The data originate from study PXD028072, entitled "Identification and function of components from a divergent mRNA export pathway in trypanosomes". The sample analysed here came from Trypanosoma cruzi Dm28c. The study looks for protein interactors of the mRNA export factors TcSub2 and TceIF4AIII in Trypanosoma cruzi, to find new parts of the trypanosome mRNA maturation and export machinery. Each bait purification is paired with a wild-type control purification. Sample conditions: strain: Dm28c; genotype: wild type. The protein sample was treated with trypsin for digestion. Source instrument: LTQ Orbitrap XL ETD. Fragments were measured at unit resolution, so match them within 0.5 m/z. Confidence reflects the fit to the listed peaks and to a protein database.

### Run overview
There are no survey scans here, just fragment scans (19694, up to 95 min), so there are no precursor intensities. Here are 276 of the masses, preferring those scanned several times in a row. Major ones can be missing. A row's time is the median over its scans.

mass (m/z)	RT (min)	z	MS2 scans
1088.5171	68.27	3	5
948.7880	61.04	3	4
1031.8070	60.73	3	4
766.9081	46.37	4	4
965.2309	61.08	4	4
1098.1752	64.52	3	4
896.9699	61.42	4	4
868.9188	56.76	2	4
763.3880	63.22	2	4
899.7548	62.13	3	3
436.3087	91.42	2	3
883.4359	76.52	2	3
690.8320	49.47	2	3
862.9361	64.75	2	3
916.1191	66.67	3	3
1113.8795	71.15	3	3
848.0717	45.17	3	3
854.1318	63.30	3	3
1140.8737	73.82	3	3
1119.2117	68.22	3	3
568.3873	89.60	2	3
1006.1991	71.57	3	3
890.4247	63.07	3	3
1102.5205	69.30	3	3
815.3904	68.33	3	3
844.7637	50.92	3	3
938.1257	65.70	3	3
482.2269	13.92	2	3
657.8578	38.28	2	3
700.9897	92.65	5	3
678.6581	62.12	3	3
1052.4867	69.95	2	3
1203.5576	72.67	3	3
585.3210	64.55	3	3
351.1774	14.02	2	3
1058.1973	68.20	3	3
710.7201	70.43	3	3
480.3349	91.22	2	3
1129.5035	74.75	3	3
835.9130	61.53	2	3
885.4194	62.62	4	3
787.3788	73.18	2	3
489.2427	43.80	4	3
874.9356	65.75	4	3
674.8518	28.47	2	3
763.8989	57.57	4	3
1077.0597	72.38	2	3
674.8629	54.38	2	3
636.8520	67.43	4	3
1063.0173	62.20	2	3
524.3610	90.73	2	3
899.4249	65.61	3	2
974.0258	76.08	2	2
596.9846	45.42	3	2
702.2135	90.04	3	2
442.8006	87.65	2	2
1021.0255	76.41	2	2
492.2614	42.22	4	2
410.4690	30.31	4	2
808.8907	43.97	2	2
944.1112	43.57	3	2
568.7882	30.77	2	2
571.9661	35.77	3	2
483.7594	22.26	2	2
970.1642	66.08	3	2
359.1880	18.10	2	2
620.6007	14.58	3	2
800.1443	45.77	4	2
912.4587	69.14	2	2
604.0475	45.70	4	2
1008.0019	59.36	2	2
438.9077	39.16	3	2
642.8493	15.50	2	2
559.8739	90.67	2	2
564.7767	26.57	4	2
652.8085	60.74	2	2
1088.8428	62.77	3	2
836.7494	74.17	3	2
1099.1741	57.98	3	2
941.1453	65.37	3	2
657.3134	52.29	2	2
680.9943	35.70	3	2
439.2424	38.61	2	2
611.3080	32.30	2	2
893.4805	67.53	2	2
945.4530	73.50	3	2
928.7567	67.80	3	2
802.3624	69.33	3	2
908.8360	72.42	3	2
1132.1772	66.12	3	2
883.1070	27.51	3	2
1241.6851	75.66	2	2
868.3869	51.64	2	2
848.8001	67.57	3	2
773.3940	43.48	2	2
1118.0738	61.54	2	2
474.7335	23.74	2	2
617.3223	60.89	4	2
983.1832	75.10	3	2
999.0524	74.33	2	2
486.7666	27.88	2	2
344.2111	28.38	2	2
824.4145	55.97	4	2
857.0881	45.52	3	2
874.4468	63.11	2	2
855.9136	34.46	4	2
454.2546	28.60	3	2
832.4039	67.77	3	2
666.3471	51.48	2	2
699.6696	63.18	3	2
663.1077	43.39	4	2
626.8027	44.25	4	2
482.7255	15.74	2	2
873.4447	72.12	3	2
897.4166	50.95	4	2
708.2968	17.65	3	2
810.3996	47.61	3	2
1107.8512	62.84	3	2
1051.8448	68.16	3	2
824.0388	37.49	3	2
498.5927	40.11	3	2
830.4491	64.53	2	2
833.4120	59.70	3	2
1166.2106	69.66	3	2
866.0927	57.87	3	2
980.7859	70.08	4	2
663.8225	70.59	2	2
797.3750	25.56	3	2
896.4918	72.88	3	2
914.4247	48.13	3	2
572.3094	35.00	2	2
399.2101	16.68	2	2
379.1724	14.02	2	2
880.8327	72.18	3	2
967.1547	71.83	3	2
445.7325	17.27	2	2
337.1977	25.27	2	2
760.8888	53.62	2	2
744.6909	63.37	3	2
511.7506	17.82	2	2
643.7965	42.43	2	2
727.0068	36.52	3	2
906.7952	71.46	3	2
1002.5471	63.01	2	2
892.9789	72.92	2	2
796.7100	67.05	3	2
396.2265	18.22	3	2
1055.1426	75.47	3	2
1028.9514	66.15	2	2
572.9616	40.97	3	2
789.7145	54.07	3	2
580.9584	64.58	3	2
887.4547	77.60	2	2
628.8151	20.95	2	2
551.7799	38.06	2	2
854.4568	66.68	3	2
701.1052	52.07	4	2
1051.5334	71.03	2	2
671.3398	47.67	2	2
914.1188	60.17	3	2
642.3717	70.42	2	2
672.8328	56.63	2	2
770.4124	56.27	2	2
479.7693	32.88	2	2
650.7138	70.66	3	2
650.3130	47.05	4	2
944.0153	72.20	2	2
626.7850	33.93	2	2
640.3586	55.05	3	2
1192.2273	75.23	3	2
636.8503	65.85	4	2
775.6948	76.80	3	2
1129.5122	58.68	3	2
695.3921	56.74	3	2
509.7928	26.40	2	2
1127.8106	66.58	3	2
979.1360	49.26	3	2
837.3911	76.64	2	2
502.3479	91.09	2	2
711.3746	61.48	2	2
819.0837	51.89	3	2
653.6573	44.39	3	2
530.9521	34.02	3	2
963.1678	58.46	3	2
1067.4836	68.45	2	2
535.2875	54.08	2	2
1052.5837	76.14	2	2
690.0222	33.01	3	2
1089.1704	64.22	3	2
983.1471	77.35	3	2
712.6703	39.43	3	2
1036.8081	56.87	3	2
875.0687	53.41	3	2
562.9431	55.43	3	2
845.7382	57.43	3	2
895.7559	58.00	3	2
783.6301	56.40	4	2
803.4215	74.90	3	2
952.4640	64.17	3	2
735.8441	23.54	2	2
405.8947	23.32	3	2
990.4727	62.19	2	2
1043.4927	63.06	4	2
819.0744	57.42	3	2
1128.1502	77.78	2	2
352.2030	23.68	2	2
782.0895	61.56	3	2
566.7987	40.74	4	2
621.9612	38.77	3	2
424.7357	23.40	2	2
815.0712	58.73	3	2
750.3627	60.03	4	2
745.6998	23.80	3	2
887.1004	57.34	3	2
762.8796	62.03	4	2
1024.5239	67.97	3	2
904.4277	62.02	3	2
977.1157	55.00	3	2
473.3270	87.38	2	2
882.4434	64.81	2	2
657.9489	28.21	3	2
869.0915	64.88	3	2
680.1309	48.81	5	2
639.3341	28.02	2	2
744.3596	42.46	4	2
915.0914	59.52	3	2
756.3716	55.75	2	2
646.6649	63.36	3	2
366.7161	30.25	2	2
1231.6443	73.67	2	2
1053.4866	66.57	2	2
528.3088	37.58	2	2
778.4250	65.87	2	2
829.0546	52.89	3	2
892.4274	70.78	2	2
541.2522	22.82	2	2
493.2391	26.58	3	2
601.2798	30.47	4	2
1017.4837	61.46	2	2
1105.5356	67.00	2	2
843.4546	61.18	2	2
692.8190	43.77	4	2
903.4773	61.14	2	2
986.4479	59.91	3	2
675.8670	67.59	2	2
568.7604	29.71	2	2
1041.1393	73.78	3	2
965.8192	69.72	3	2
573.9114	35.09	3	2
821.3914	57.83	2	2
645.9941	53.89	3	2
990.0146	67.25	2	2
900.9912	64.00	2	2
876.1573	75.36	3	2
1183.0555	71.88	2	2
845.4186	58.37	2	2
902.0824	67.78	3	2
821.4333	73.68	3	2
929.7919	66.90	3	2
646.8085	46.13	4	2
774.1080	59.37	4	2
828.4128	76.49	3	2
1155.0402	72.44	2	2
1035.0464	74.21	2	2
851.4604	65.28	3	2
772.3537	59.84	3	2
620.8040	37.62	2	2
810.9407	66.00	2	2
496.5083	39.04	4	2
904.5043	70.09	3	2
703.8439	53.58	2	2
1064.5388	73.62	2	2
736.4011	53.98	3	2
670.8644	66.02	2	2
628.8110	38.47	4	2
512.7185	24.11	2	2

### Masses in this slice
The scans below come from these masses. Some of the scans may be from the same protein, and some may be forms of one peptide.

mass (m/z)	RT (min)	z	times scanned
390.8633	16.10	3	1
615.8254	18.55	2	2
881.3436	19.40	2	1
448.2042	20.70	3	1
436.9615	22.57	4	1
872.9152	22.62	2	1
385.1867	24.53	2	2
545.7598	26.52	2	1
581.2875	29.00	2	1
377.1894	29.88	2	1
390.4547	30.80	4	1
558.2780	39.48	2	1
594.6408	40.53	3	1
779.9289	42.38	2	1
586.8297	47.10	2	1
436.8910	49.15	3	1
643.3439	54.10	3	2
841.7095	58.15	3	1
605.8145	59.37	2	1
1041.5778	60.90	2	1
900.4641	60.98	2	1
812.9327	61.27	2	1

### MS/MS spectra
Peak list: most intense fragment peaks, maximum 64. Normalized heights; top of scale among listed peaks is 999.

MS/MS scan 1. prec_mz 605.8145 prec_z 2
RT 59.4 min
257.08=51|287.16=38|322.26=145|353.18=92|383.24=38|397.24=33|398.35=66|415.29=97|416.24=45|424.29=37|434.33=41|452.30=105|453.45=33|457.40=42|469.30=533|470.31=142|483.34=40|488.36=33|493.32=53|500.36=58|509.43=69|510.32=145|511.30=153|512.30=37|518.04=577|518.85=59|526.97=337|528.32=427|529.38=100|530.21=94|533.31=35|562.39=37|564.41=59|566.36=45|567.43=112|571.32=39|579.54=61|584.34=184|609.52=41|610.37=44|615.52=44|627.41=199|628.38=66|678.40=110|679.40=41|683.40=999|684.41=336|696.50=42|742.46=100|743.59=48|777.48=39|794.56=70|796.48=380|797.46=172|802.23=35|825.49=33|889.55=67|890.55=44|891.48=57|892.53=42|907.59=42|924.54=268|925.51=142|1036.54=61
Marked peaks: y2 +FR = 322.26; y3 +F = 469.30; y4 +D = 584.34; y5 +V = 683.40; y6 +L = 796.48; y7 +Q = 924.54; y8^2 +Q = 526.97; y9^2 +A = 562.39; b3 +SAQ = 287.16; b4 +Q = 415.29; b5 +L = 528.32; b6 +V = 627.41; b7 +D = 742.46; b8 +F = 889.55; b9 +F = 1036.54; y3-17 = 452.30; y4-18 = 566.36; y7-17 = 907.59; y8-18^2 = 518.04; b4-18 = 397.24; b4-17 = 398.35; b5-18 = 510.32; b5-17 = 511.30; b6-17 = 610.37; a5 = 500.36; y3-17+i = 453.45; y3+i = 470.31; b5-17+i = 512.30; b5+i = 529.38; b6+i = 628.38; y5+i = 684.41; b7+i = 743.59; y6+i = 797.46; b8+i = 890.55; y7+i = 925.51
Possible sequences:
#1 SAQQLVDFFR - firm, 99%
Protein: RNA-binding protein (TCDM_05647, V5BDL5)

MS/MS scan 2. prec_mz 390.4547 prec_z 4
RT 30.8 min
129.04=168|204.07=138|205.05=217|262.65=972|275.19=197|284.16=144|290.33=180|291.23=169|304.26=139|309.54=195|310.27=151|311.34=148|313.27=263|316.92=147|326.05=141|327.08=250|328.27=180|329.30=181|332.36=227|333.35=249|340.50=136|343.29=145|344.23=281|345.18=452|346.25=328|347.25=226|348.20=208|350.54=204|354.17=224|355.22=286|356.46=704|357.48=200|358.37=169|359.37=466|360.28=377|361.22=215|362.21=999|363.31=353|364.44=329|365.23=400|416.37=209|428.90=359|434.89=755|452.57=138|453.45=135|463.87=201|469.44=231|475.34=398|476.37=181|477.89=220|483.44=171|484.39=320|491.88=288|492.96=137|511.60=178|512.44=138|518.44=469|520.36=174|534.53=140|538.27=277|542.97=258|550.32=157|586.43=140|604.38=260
Marked peaks: y2 +GK = 204.07; y3 +A = 275.19; y4 +S = 362.21; y5 +I = 475.34; y6 +E = 604.38; y8^2 +KV = 416.37; y10^2 +FG = 518.44; b4^2 = 262.65; b7^2 +FGK = 428.90; b9^2 +VE = 542.97; y4+i = 363.31
Possible sequences:
#1 HRDDFGKVEISAGK - firm, 99%
Protein: Calreticulin (TCDM_10422, V5AMP1)

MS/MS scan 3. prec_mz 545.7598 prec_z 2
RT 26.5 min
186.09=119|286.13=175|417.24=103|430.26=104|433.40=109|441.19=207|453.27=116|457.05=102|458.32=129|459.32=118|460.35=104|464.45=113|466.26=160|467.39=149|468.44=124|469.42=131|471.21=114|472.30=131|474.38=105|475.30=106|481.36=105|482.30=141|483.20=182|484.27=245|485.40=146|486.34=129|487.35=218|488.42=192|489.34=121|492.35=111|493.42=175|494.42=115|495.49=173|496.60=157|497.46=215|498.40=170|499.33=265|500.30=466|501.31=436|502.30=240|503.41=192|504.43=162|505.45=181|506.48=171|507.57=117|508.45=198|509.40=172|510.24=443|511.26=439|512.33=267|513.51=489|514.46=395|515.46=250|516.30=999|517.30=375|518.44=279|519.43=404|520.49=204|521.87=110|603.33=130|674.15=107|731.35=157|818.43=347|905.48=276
Marked peaks: y7 = 731.35; y8 +S = 818.43; y9 +S = 905.48; b2 +NA = 186.09; y3 or b5 = 417.24; b6-17 or y4-17 = 471.21; b7 or y5 = 603.33
Possible sequences:
#1 NASSGADAIER - good, 90%
Protein: Mitochondrial DNA polymerase I protein C (C3747_101g18, A0A2V2WHZ8)

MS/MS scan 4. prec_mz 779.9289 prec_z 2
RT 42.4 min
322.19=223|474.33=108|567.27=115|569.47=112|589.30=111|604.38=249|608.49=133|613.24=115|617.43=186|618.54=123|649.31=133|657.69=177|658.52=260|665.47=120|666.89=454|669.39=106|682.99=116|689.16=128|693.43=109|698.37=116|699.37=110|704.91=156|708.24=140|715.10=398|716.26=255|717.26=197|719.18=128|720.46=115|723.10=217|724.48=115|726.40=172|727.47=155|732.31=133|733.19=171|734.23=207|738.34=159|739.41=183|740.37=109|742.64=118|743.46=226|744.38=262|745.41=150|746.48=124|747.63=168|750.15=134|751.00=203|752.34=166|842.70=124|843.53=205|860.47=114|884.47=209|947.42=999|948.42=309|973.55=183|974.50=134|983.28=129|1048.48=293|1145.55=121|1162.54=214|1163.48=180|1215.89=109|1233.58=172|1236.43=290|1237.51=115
Marked peaks: nothing assigned
Possible sequences: no peptide assigned

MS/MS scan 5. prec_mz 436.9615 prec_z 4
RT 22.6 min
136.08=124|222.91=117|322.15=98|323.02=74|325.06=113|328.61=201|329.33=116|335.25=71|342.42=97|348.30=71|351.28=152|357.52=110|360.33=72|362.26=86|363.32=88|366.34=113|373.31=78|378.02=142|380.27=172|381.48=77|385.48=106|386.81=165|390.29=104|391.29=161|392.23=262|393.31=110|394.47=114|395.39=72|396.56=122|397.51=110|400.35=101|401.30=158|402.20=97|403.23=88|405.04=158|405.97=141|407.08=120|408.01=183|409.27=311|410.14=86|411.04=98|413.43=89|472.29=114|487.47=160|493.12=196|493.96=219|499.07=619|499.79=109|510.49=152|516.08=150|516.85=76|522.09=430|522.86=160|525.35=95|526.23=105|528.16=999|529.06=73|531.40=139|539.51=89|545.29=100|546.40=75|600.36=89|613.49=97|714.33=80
Marked peaks: y3 +TSK = 335.25; y4 +H = 472.29; y5 +Q = 600.36; y7^2 +AT = 386.81; y9^2 +LT = 493.96; y13^3 = 499.07; y14^3 +S = 528.16; b6^2 = 380.27; b8^2 +LT = 487.47; immonium Y = 136.08
Possible sequences:
#1 YSNHQELTATQHTSK - firm, 99%
Protein: RNA-binding protein (TCDM_05647, V5BDL5)

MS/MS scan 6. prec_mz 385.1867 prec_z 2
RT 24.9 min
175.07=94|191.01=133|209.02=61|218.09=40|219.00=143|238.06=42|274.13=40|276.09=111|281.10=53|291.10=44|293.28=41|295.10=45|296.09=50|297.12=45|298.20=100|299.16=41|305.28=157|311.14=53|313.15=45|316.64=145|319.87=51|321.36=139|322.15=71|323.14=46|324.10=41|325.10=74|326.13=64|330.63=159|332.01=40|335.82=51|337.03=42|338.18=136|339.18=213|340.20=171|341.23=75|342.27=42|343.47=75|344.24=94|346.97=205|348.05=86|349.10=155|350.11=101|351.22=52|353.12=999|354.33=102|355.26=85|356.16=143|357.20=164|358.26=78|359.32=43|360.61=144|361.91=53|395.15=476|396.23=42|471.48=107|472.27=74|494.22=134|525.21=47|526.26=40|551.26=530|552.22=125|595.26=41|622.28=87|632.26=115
Marked peaks: y1 +R = 175.07; y2 +Y = 338.18; y3 +G = 395.15; y4 +V = 494.22; y5 +G = 551.26; y6 +A = 622.28; b2 +M(+15.99)A = 219.00; b3 +G = 276.09; b6 +VGY = 595.26; b4-18 = 357.20; a2 = 191.01; y3+i = 396.23; y5+i = 552.22
Possible sequences:
#1 M(+15.99)AGVGYR - firm, 99%
Protein: DoxX (TCDM_14276, V5BQ15)

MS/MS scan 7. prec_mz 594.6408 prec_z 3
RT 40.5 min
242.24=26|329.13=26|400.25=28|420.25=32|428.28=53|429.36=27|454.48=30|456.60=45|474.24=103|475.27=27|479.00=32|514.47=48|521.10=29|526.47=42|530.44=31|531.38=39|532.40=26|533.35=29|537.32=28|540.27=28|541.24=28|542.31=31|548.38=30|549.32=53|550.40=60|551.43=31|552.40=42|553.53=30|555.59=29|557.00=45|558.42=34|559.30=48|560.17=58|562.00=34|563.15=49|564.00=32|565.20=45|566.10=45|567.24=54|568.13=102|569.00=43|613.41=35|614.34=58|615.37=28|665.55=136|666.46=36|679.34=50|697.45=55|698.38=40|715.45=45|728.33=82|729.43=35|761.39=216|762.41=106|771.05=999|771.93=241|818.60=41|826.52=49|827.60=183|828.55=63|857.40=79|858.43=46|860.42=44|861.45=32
Marked peaks: y5 = 613.41; y6 +D = 728.33; y7 +E = 857.40; y11^2 = 665.55; y13^2 +PN = 771.05; y14^2 +I = 827.60; b2 +KI = 242.24; b5 +PNP = 550.40; b6 +E = 679.34; b7 +F = 826.52; b5-17 = 533.35; y6+i = 729.43; y7+i = 858.43
Possible sequences:
#1 KIPNPEFVEDSELHK - firm, 99%
Protein: Calreticulin (TCDM_10422, V5AMP1)

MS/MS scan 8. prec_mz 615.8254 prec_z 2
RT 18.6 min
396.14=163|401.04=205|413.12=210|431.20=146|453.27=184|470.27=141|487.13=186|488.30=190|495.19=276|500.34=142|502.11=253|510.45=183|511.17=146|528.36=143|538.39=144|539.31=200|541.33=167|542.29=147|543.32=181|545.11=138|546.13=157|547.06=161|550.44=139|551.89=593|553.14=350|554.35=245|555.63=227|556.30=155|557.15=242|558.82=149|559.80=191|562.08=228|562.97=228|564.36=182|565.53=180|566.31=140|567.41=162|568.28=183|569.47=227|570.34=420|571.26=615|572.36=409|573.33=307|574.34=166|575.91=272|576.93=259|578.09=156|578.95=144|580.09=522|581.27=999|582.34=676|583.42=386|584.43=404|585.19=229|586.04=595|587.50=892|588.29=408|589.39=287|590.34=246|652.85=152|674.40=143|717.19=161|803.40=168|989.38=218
Marked peaks: nothing assigned
Possible sequences: unassigned

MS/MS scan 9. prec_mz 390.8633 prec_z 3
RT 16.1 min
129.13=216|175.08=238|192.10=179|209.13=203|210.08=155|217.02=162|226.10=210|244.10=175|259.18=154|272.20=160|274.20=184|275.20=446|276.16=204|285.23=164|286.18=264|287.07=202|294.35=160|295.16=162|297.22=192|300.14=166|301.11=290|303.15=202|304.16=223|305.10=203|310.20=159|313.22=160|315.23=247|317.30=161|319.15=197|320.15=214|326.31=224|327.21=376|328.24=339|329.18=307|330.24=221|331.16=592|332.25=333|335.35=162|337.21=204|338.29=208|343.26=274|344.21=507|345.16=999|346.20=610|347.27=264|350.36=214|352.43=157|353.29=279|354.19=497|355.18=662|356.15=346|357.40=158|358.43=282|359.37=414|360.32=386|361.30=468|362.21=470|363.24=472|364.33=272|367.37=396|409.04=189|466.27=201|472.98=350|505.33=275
Marked peaks: y2 +KK = 275.20; y4 +TE = 505.33; y6^2 +AE = 353.29; y9^3 +HQE = 367.37; b2 +AH = 209.13; b3 +Q = 337.21; b4 +E = 466.27
Possible sequences:
#1 AHQEAETEKK - fair, 75%
#2 anything else - speculative, 25%
Protein: DoxX (TCDM_14276, V5BQ15), if the peptide is right

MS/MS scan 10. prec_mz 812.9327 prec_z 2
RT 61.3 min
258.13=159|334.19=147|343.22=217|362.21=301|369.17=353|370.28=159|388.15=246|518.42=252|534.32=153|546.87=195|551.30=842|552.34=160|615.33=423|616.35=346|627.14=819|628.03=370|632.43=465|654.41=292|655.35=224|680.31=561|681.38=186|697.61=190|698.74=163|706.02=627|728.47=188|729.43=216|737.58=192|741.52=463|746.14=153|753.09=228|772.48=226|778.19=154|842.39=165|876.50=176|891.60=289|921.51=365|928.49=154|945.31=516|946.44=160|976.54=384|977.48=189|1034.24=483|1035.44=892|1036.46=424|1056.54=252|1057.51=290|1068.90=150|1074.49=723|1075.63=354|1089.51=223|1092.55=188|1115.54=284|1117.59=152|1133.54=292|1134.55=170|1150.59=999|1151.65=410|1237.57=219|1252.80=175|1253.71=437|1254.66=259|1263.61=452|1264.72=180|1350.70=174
Marked peaks: y3 +LQK = 388.15; y4 +Y = 551.30; y5 +E = 680.31; y7 +KL = 921.51; y8 +N = 1035.44; y8^2 = 518.42; y9 +D = 1150.59; y10 +L = 1263.61; y10^2 = 632.43; y11^2 +F = 706.02; y12^2 +A = 741.52; b3 +(+42.01)-TAF = 362.21; b8 = 945.31; b9 +E = 1074.49; b10 +Y = 1237.57; b11 +L = 1350.70; y2-17 = 258.13; y4-17 = 534.32; y9-17 = 1133.54; b8-17 = 928.49; b9-18 = 1056.54; b9-17 = 1057.51; a3 = 334.19; y4+i = 552.34; y5+i = 681.38; b8+i = 946.44; y8+i = 1036.46; b9+i = 1075.63; y9-17+i = 1134.55; y9+i = 1151.65; y10+i = 1264.72
Possible sequences:
#1 (+42.01)-TAFLDNKLEYLQK - firm, 99%
Protein: Adenylate kinase (TCDM_04158, V5BH98)

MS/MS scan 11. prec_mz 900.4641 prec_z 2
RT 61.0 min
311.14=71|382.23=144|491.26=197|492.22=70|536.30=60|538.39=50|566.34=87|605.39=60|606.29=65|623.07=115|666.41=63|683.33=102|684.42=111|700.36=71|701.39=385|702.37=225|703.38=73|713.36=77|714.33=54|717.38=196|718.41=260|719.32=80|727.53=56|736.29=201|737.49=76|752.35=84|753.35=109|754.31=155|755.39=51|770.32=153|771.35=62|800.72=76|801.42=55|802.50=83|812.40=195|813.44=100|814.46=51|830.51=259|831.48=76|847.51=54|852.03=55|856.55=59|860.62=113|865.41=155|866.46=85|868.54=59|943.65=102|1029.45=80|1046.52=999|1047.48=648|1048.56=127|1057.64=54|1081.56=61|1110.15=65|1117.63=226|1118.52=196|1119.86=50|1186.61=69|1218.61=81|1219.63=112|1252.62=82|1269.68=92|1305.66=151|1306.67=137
Marked peaks: y4 = 491.26; y6 +PI = 701.39; y7 +T = 802.50; y9 +FP = 1046.52; y10 +A = 1117.63; y11 +T = 1218.61; y12 +S = 1305.66; b2 +FY = 311.14; b3 +A = 382.23; b6 +LST = 683.33; b7 +A = 754.31; y6-17 = 684.42; y9-17 = 1029.45; b7-18 = 736.29; b10-18 = 1081.56; y4+i = 492.22; y6+i = 702.37; b7+i = 755.39; y9+i = 1047.48; y10+i = 1118.52; y12+i = 1306.67
Possible sequences:
#1 FYALSTAFPTPITNEK - good, 95%
Protein: Calreticulin (TCDM_10422, V5AMP1)

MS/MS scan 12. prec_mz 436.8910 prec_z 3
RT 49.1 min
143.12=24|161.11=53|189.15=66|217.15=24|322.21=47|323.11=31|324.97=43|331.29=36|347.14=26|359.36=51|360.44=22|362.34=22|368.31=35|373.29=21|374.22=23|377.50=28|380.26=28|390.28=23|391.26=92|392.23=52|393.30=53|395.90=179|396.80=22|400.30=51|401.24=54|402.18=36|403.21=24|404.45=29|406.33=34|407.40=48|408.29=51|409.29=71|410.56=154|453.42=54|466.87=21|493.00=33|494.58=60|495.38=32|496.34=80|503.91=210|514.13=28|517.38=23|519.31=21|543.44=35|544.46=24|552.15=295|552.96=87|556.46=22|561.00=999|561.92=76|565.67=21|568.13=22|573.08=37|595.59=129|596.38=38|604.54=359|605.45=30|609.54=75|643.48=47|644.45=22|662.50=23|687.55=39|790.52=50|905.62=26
Marked peaks: y3 +VLK = 359.36; y4 +H = 496.34; y5 +F = 643.48; y6 +F = 790.52; y6^2 = 395.90; y7 +D = 905.62; y7^2 = 453.42; y8^2 +T = 503.91; y9^2 +N = 561.00; y10^2 +S = 604.54; b2 +TS = 189.15; b5 +NTD = 519.31; y10-18^2 = 595.59; a2 = 161.11; y9-18^2 or y9-17^2 = 552.15; y5+i = 644.45
Possible sequences:
#1 TSNTDFFHVLK - firm, 99%
Protein: DoxX (TCDM_14276, V5BQ15)

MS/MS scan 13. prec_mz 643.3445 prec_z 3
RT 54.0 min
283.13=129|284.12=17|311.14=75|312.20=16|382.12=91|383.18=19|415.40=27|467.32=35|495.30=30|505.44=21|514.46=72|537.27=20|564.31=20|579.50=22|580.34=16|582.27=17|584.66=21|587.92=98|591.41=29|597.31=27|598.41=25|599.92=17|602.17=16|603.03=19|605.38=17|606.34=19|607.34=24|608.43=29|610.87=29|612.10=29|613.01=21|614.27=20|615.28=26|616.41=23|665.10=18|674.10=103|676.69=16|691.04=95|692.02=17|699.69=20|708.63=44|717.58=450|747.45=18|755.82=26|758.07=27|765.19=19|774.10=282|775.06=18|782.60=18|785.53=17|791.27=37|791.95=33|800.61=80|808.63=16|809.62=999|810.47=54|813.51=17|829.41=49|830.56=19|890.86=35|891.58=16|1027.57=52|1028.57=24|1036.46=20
Compared with scan 11, the neutral mass is about 128.10 Da heavier. Shared peaks include that scan's b2 and b3. Shifted by that mass: that scan's y6 to 829.41 (y7 here).
Marked peaks: y7 = 829.41; y9 +PT = 1027.57; y9^2 = 514.46; y10^2 +F = 587.92; y12^2 +TA = 674.10; y13^2 +S = 717.58; y14^2 +L = 774.10; y15^2 +A = 809.62; b2 +FY = 311.14; b3 +A = 382.12; b4 +L = 495.30; y15-18^2 = 800.61; b5-18 = 564.31; a2 = 283.13; b3+i = 383.18; y7+i = 830.56; y9+i = 1028.57
Possible sequences:
#1 FYALSTAFPTPITNEKK - firm, 99%
Protein: Calreticulin (TCDM_10422, V5AMP1)

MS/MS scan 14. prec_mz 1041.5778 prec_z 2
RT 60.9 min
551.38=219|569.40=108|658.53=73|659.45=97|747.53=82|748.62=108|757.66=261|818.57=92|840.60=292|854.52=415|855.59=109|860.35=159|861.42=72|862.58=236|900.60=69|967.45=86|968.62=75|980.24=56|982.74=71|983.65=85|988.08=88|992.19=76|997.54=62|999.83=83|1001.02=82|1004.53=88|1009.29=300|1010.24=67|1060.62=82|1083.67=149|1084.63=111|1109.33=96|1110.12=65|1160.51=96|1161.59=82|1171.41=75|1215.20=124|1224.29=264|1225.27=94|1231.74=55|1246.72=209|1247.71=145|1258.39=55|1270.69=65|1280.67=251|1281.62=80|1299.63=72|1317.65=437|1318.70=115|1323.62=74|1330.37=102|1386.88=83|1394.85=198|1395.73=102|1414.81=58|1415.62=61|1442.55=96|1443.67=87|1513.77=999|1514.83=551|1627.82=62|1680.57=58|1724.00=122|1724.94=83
Marked peaks: y8 = 854.52; y9 +Q = 982.74; y10 +T = 1083.67; y11 +Y = 1246.72; y12 +A = 1317.65; y12^2 = 659.45; y14 +PV = 1513.77; y16 +PI = 1724.00; y16^2 = 862.58; y19^2 +TGT = 992.19; b6 = 569.40; y12-18 = 1299.63; y14-18^2 = 748.62; b6-18 = 551.38; b8-18 = 747.53; b9-18 = 818.57; y14^2 or y7 = 757.66; y8+i = 855.59; y10+i = 1084.63; y11+i = 1247.71; y12+i = 1318.70; y14+i = 1514.83; y16+i = 1724.94
Possible sequences:
#1 VTGTPIPVAYTQPESLLAPK - good, 90%
Protein: Mitochondrial DNA polymerase I protein C (C3747_101g18, A0A2V2WHZ8)

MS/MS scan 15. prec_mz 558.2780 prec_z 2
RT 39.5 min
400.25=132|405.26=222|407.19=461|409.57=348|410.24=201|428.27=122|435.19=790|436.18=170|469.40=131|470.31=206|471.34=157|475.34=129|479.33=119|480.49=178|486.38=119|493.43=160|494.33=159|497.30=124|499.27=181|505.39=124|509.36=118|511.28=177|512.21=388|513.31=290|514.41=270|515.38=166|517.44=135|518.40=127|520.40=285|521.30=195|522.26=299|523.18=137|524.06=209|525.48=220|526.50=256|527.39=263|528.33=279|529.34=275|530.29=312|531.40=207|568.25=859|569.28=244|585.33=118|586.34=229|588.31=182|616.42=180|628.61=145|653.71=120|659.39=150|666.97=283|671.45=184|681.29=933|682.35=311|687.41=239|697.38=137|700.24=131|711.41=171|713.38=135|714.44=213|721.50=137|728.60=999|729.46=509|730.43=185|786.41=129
Marked peaks: y3 +TER = 405.26; y4 +Y = 568.25; y5 +L = 681.29; y6^2 +H = 409.57; b4 = 435.19; b6 +LY = 711.41; b5-18 = 530.29; b4+i = 436.18; y4+i = 569.28; y5+i = 682.35
Possible sequences:
#1 (-17.03)-QSVHLYTER - tentative, 50%
#2 anything else - tentative, 50%
Protein: Uncharacterized protein (C4B63_39g359, A0A2V2V7C8), if the peptide is right

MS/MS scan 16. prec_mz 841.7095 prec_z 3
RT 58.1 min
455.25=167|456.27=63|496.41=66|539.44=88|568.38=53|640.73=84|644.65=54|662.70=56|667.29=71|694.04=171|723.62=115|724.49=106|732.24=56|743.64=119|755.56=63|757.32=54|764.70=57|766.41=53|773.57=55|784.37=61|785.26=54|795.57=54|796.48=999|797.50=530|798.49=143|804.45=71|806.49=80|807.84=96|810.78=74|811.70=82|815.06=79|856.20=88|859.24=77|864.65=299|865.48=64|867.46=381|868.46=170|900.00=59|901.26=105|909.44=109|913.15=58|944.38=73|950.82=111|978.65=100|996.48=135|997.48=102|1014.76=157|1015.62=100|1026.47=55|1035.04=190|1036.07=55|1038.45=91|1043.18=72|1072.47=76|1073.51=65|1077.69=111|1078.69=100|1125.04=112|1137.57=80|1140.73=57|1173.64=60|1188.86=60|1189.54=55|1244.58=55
Marked peaks: y4 = 455.25; y5 +I = 568.38; y7 +PM = 796.48; y8 +A = 867.46; y9 +E = 996.48; y11^2 +PW = 640.73; b6 = 757.32; b9 +DAE = 1072.47; b11 +DG = 1244.58; b15^2 = 864.65; b16^2 +P = 913.15; b17^2 +M = 978.65; y7+i = 797.50; y8+i = 868.46; y9+i = 997.48; b9+i = 1073.51
Possible sequences:
#1 KPDDWDDAEDGPWEAPMIPNPK - firm, 99%
Protein: Calreticulin (TCDM_10422, V5AMP1)

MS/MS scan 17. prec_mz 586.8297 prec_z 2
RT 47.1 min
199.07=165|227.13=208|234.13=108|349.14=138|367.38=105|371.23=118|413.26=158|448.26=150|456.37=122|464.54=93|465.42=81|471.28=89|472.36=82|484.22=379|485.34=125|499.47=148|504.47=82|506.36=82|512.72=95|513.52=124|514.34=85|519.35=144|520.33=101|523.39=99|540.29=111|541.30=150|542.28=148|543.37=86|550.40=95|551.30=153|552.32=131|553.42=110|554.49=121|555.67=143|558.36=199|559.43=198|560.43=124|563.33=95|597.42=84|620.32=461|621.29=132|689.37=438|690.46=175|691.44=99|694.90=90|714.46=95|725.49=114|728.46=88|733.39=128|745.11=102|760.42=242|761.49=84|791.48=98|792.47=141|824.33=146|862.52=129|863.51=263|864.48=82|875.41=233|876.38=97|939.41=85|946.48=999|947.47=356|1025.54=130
Marked peaks: y2 +SK = 234.13; y3 +D = 349.14; y4 +V = 448.26; y5 +A = 519.35; y7 +IG = 689.37; y8 +A = 760.42; y9 +D = 875.41; y10 +A = 946.48; b2 +IL = 227.13; b4 +AD = 413.26; b5 +A = 484.22; b6 +I = 597.42; b8 +GA = 725.49; b10 +VD = 939.41; a2 = 199.07; a5 = 456.37; b5+i = 485.34; y7+i = 690.46; y8+i = 761.49; y9+i = 876.38; y10+i = 947.47
Possible sequences:
#1 ILADAIGAVDSK - firm, 99%
Protein: Uncharacterized protein (C4B63_39g359, A0A2V2V7C8)

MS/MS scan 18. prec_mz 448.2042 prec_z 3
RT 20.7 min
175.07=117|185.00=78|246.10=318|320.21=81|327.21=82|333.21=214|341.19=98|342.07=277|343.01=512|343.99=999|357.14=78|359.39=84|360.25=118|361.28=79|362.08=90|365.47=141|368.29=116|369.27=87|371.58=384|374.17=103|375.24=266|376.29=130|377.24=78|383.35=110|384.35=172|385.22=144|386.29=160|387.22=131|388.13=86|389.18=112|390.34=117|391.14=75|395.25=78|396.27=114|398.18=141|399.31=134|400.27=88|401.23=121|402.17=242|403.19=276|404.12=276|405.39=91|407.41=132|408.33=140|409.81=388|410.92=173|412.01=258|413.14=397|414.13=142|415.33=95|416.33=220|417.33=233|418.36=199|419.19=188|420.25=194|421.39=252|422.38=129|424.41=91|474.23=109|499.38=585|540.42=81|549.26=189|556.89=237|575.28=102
Marked peaks: y1 +R = 175.07; y2 +A = 246.10; y3 +E = 375.24; y4 +V = 474.23; y5 +T = 575.28; y8^2 +HRE = 499.38; y9^2 +D = 556.89; y9^3 = 371.58; b5^2 = 320.21; b9^2 = 549.26; y3-18 = 357.14
Possible sequences:
#1 DDDHRETVEAR - firm, 99%
Protein: Adenylate kinase (TCDM_04158, V5BH98)

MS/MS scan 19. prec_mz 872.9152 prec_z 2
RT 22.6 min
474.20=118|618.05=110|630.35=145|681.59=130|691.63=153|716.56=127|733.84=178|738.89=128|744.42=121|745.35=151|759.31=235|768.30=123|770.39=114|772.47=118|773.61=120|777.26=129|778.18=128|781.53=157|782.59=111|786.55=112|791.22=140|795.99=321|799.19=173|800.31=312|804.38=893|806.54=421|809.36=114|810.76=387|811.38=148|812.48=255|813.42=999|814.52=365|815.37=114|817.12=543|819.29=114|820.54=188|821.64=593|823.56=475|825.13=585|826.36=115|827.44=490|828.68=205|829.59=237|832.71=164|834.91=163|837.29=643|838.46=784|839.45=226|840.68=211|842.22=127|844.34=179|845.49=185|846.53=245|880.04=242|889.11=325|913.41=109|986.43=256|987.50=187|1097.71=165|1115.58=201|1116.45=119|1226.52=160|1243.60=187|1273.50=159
Marked peaks: y7 = 772.47; y9 +LT = 986.43; y10 +E = 1115.58; y11 +Q = 1243.60; b5 = 630.35; b6 +E = 759.31; b11 = 1273.50; a4 = 474.20; y9+i = 987.50; y10+i = 1116.45
Possible sequences:
#1 YSNHQELTATQHTSK - good, 90%
Protein: RNA-binding protein (TCDM_05647, V5BDL5)

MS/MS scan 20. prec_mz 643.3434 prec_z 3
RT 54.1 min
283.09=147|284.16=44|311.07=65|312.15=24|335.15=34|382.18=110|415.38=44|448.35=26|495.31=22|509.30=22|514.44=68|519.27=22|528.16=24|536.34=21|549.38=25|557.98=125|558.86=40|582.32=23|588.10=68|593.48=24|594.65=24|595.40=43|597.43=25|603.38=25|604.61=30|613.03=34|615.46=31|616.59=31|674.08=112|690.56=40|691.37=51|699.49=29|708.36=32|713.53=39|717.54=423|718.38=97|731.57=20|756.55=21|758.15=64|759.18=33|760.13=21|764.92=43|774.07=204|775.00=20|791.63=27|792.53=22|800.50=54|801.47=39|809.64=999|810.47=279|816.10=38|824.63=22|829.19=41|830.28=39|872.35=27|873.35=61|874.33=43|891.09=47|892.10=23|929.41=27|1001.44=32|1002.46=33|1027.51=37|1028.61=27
The same precursor as scan 13 and at about the same time. The peaks in common include scan 13's b2, b3, b4, y9, y12^2, y13^2, y14^2 and y15^2.
Marked peaks: y9 = 1027.51; y12^2 +TAF = 674.08; y13^2 +S = 717.54; y14^2 +L = 774.07; y15^2 +A = 809.64; b2 +FY = 311.07; b3 +A = 382.18; b4 +L = 495.31; b5 +S = 582.32; a2 = 283.09; y9+i = 1028.61
Possible sequences:
#1 FYALSTAFPTPITNEKK - firm, 99%
Protein: Calreticulin (TCDM_10422, V5AMP1)

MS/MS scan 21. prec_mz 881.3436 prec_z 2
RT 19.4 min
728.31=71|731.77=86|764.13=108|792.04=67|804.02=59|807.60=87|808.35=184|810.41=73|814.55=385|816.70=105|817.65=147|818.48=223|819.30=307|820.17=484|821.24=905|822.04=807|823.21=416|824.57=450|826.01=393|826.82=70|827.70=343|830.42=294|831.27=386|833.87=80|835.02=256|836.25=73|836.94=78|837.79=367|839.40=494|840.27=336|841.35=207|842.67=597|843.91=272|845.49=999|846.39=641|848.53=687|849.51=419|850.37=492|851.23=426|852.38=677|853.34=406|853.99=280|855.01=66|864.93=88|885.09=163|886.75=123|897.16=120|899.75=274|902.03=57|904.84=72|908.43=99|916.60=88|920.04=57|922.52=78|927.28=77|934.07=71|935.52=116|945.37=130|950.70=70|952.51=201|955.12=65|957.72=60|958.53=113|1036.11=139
Marked peaks: nothing assigned
Possible sequences: no peptide assigned

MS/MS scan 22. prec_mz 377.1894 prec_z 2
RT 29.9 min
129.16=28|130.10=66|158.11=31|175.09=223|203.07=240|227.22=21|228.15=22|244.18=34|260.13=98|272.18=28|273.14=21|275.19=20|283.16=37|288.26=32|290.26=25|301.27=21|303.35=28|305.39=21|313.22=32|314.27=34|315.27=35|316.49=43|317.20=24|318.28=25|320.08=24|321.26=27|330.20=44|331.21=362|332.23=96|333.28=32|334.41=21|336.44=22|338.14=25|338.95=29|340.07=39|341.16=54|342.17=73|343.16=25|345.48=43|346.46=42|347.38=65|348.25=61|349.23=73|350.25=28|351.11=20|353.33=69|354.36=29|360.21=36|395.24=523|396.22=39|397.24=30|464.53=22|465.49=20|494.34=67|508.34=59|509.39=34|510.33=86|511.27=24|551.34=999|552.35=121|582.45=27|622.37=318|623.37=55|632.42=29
Compared with scan 6, this peptide measures about 15.99 Da lighter. Shared peaks include that scan's y2, y3, y4, y5 and y6. Shifted by that mass: scan 6's b2 to 203.07, b3 to 260.13.
Marked peaks: y2 +YR = 338.14; y3 +G = 395.24; y4 +V = 494.34; y5 +G = 551.34; y6 +A = 622.37; b2 +MA = 203.07; b3 +G = 260.13; y1-17 = 158.11; b4-18 = 341.16; a4 = 331.21; a2 or y1 = 175.09; y3+i = 396.22; y5+i = 552.35; y6+i = 623.37
Possible sequences:
#1 MAGVGYR - firm, 99%
Protein: DoxX (TCDM_14276, V5BQ15)

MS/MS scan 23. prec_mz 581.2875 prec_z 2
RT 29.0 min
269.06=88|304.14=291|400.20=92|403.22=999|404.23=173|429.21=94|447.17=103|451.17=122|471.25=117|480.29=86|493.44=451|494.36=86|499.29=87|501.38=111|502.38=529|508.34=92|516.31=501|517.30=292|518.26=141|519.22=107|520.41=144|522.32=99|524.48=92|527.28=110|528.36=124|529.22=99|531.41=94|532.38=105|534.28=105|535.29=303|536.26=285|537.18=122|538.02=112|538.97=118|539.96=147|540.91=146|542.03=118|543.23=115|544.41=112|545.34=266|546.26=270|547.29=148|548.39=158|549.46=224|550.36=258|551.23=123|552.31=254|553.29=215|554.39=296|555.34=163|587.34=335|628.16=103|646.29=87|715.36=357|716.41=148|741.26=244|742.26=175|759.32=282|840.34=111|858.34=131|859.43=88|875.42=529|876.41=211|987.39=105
Marked peaks: y2 +ER = 304.14; y3 +V = 403.22; y4 +I = 516.31; y5 +A = 587.34; y6 +Q = 715.36; y7 +C(+57.02) = 875.42; y8^2 +Q = 502.38; b4 = 447.17; b6 +QA = 646.29; b7 +I = 759.32; b8 +V = 858.34; b9 +E = 987.39; y4-17 = 499.29; b3-18 = 269.06; b8-18 = 840.34; b4-18 or y7-18^2 = 429.21; y3+i = 404.23; y6+i = 716.41; b8+i = 859.43; y7+i = 876.41
Possible sequences:
#1 GTQC(+57.02)QAIVER - firm, 99%
Protein: Adenylate kinase (TCDM_04158, V5BH98)

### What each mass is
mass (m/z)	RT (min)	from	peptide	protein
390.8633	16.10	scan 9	AHQEAETEKK (uncertain)	DoxX (V5BQ15), if the peptide is right
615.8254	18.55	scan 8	unassigned	-
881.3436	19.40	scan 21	unassigned	-
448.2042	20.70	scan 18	DDDHRETVEAR	Adenylate kinase (V5BH98)
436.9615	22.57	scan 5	YSNHQELTATQHTSK	RNA-binding protein (V5BDL5)
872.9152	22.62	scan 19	YSNHQELTATQHTSK	RNA-binding protein (V5BDL5)
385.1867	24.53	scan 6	M(+15.99)AGVGYR	DoxX (V5BQ15)
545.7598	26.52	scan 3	NASSGADAIER	Mitochondrial DNA polymerase I protein C (A0A2V2WHZ8)
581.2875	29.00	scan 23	GTQC(+57.02)QAIVER	Adenylate kinase (V5BH98)
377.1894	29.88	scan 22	MAGVGYR	DoxX (V5BQ15)
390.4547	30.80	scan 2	HRDDFGKVEISAGK	Calreticulin (V5AMP1)
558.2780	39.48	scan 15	(-17.03)-QSVHLYTER (uncertain)	Uncharacterized protein (A0A2V2V7C8), if the peptide is right
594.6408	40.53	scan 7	KIPNPEFVEDSELHK	Calreticulin (V5AMP1)
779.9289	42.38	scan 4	unassigned	-
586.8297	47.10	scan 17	ILADAIGAVDSK	Uncharacterized protein (A0A2V2V7C8)
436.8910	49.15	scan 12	TSNTDFFHVLK	DoxX (V5BQ15)
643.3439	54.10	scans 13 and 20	FYALSTAFPTPITNEKK	Calreticulin (V5AMP1)
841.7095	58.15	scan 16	KPDDWDDAEDGPWEAPMIPNPK	Calreticulin (V5AMP1)
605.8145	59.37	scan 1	SAQQLVDFFR	RNA-binding protein (V5BDL5)
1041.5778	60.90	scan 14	VTGTPIPVAYTQPESLLAPK	Mitochondrial DNA polymerase I protein C (A0A2V2WHZ8)
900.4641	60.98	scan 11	FYALSTAFPTPITNEK	Calreticulin (V5AMP1)
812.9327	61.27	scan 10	(+42.01)-TAFLDNKLEYLQK	Adenylate kinase (V5BH98)

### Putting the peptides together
- Scans 1, 5 and 19: 2 peptides of RNA-binding protein (TCDM_05647, V5BDL5). These scans cover residues 124-133 and 149-163 of its 315 residues.
- Scans 2, 7, 11, 13, 16 and 20: 5 peptides of Calreticulin (TCDM_10422, V5AMP1). These scans cover residues 40-53, 72-88, 247-268 and 291-305 of its 403 residues.
- Scans 3 and 14: 2 peptides of Mitochondrial DNA polymerase I protein C (C3747_101g18, A0A2V2WHZ8). These scans cover residues 932-951 and 1244-1254 of its 1621 residues.
- Scans 6, 12 and 22: 2 peptides of DoxX (TCDM_14276, V5BQ15). These scans cover residues 48-54 and 112-122 of its 157 residues. Scan 9 may belong here too.
- Scans 10, 18 and 23: 3 peptides of Adenylate kinase (TCDM_04158, V5BH98). These scans cover residues 2-14, 63-72 and 205-215 of its 260 residues.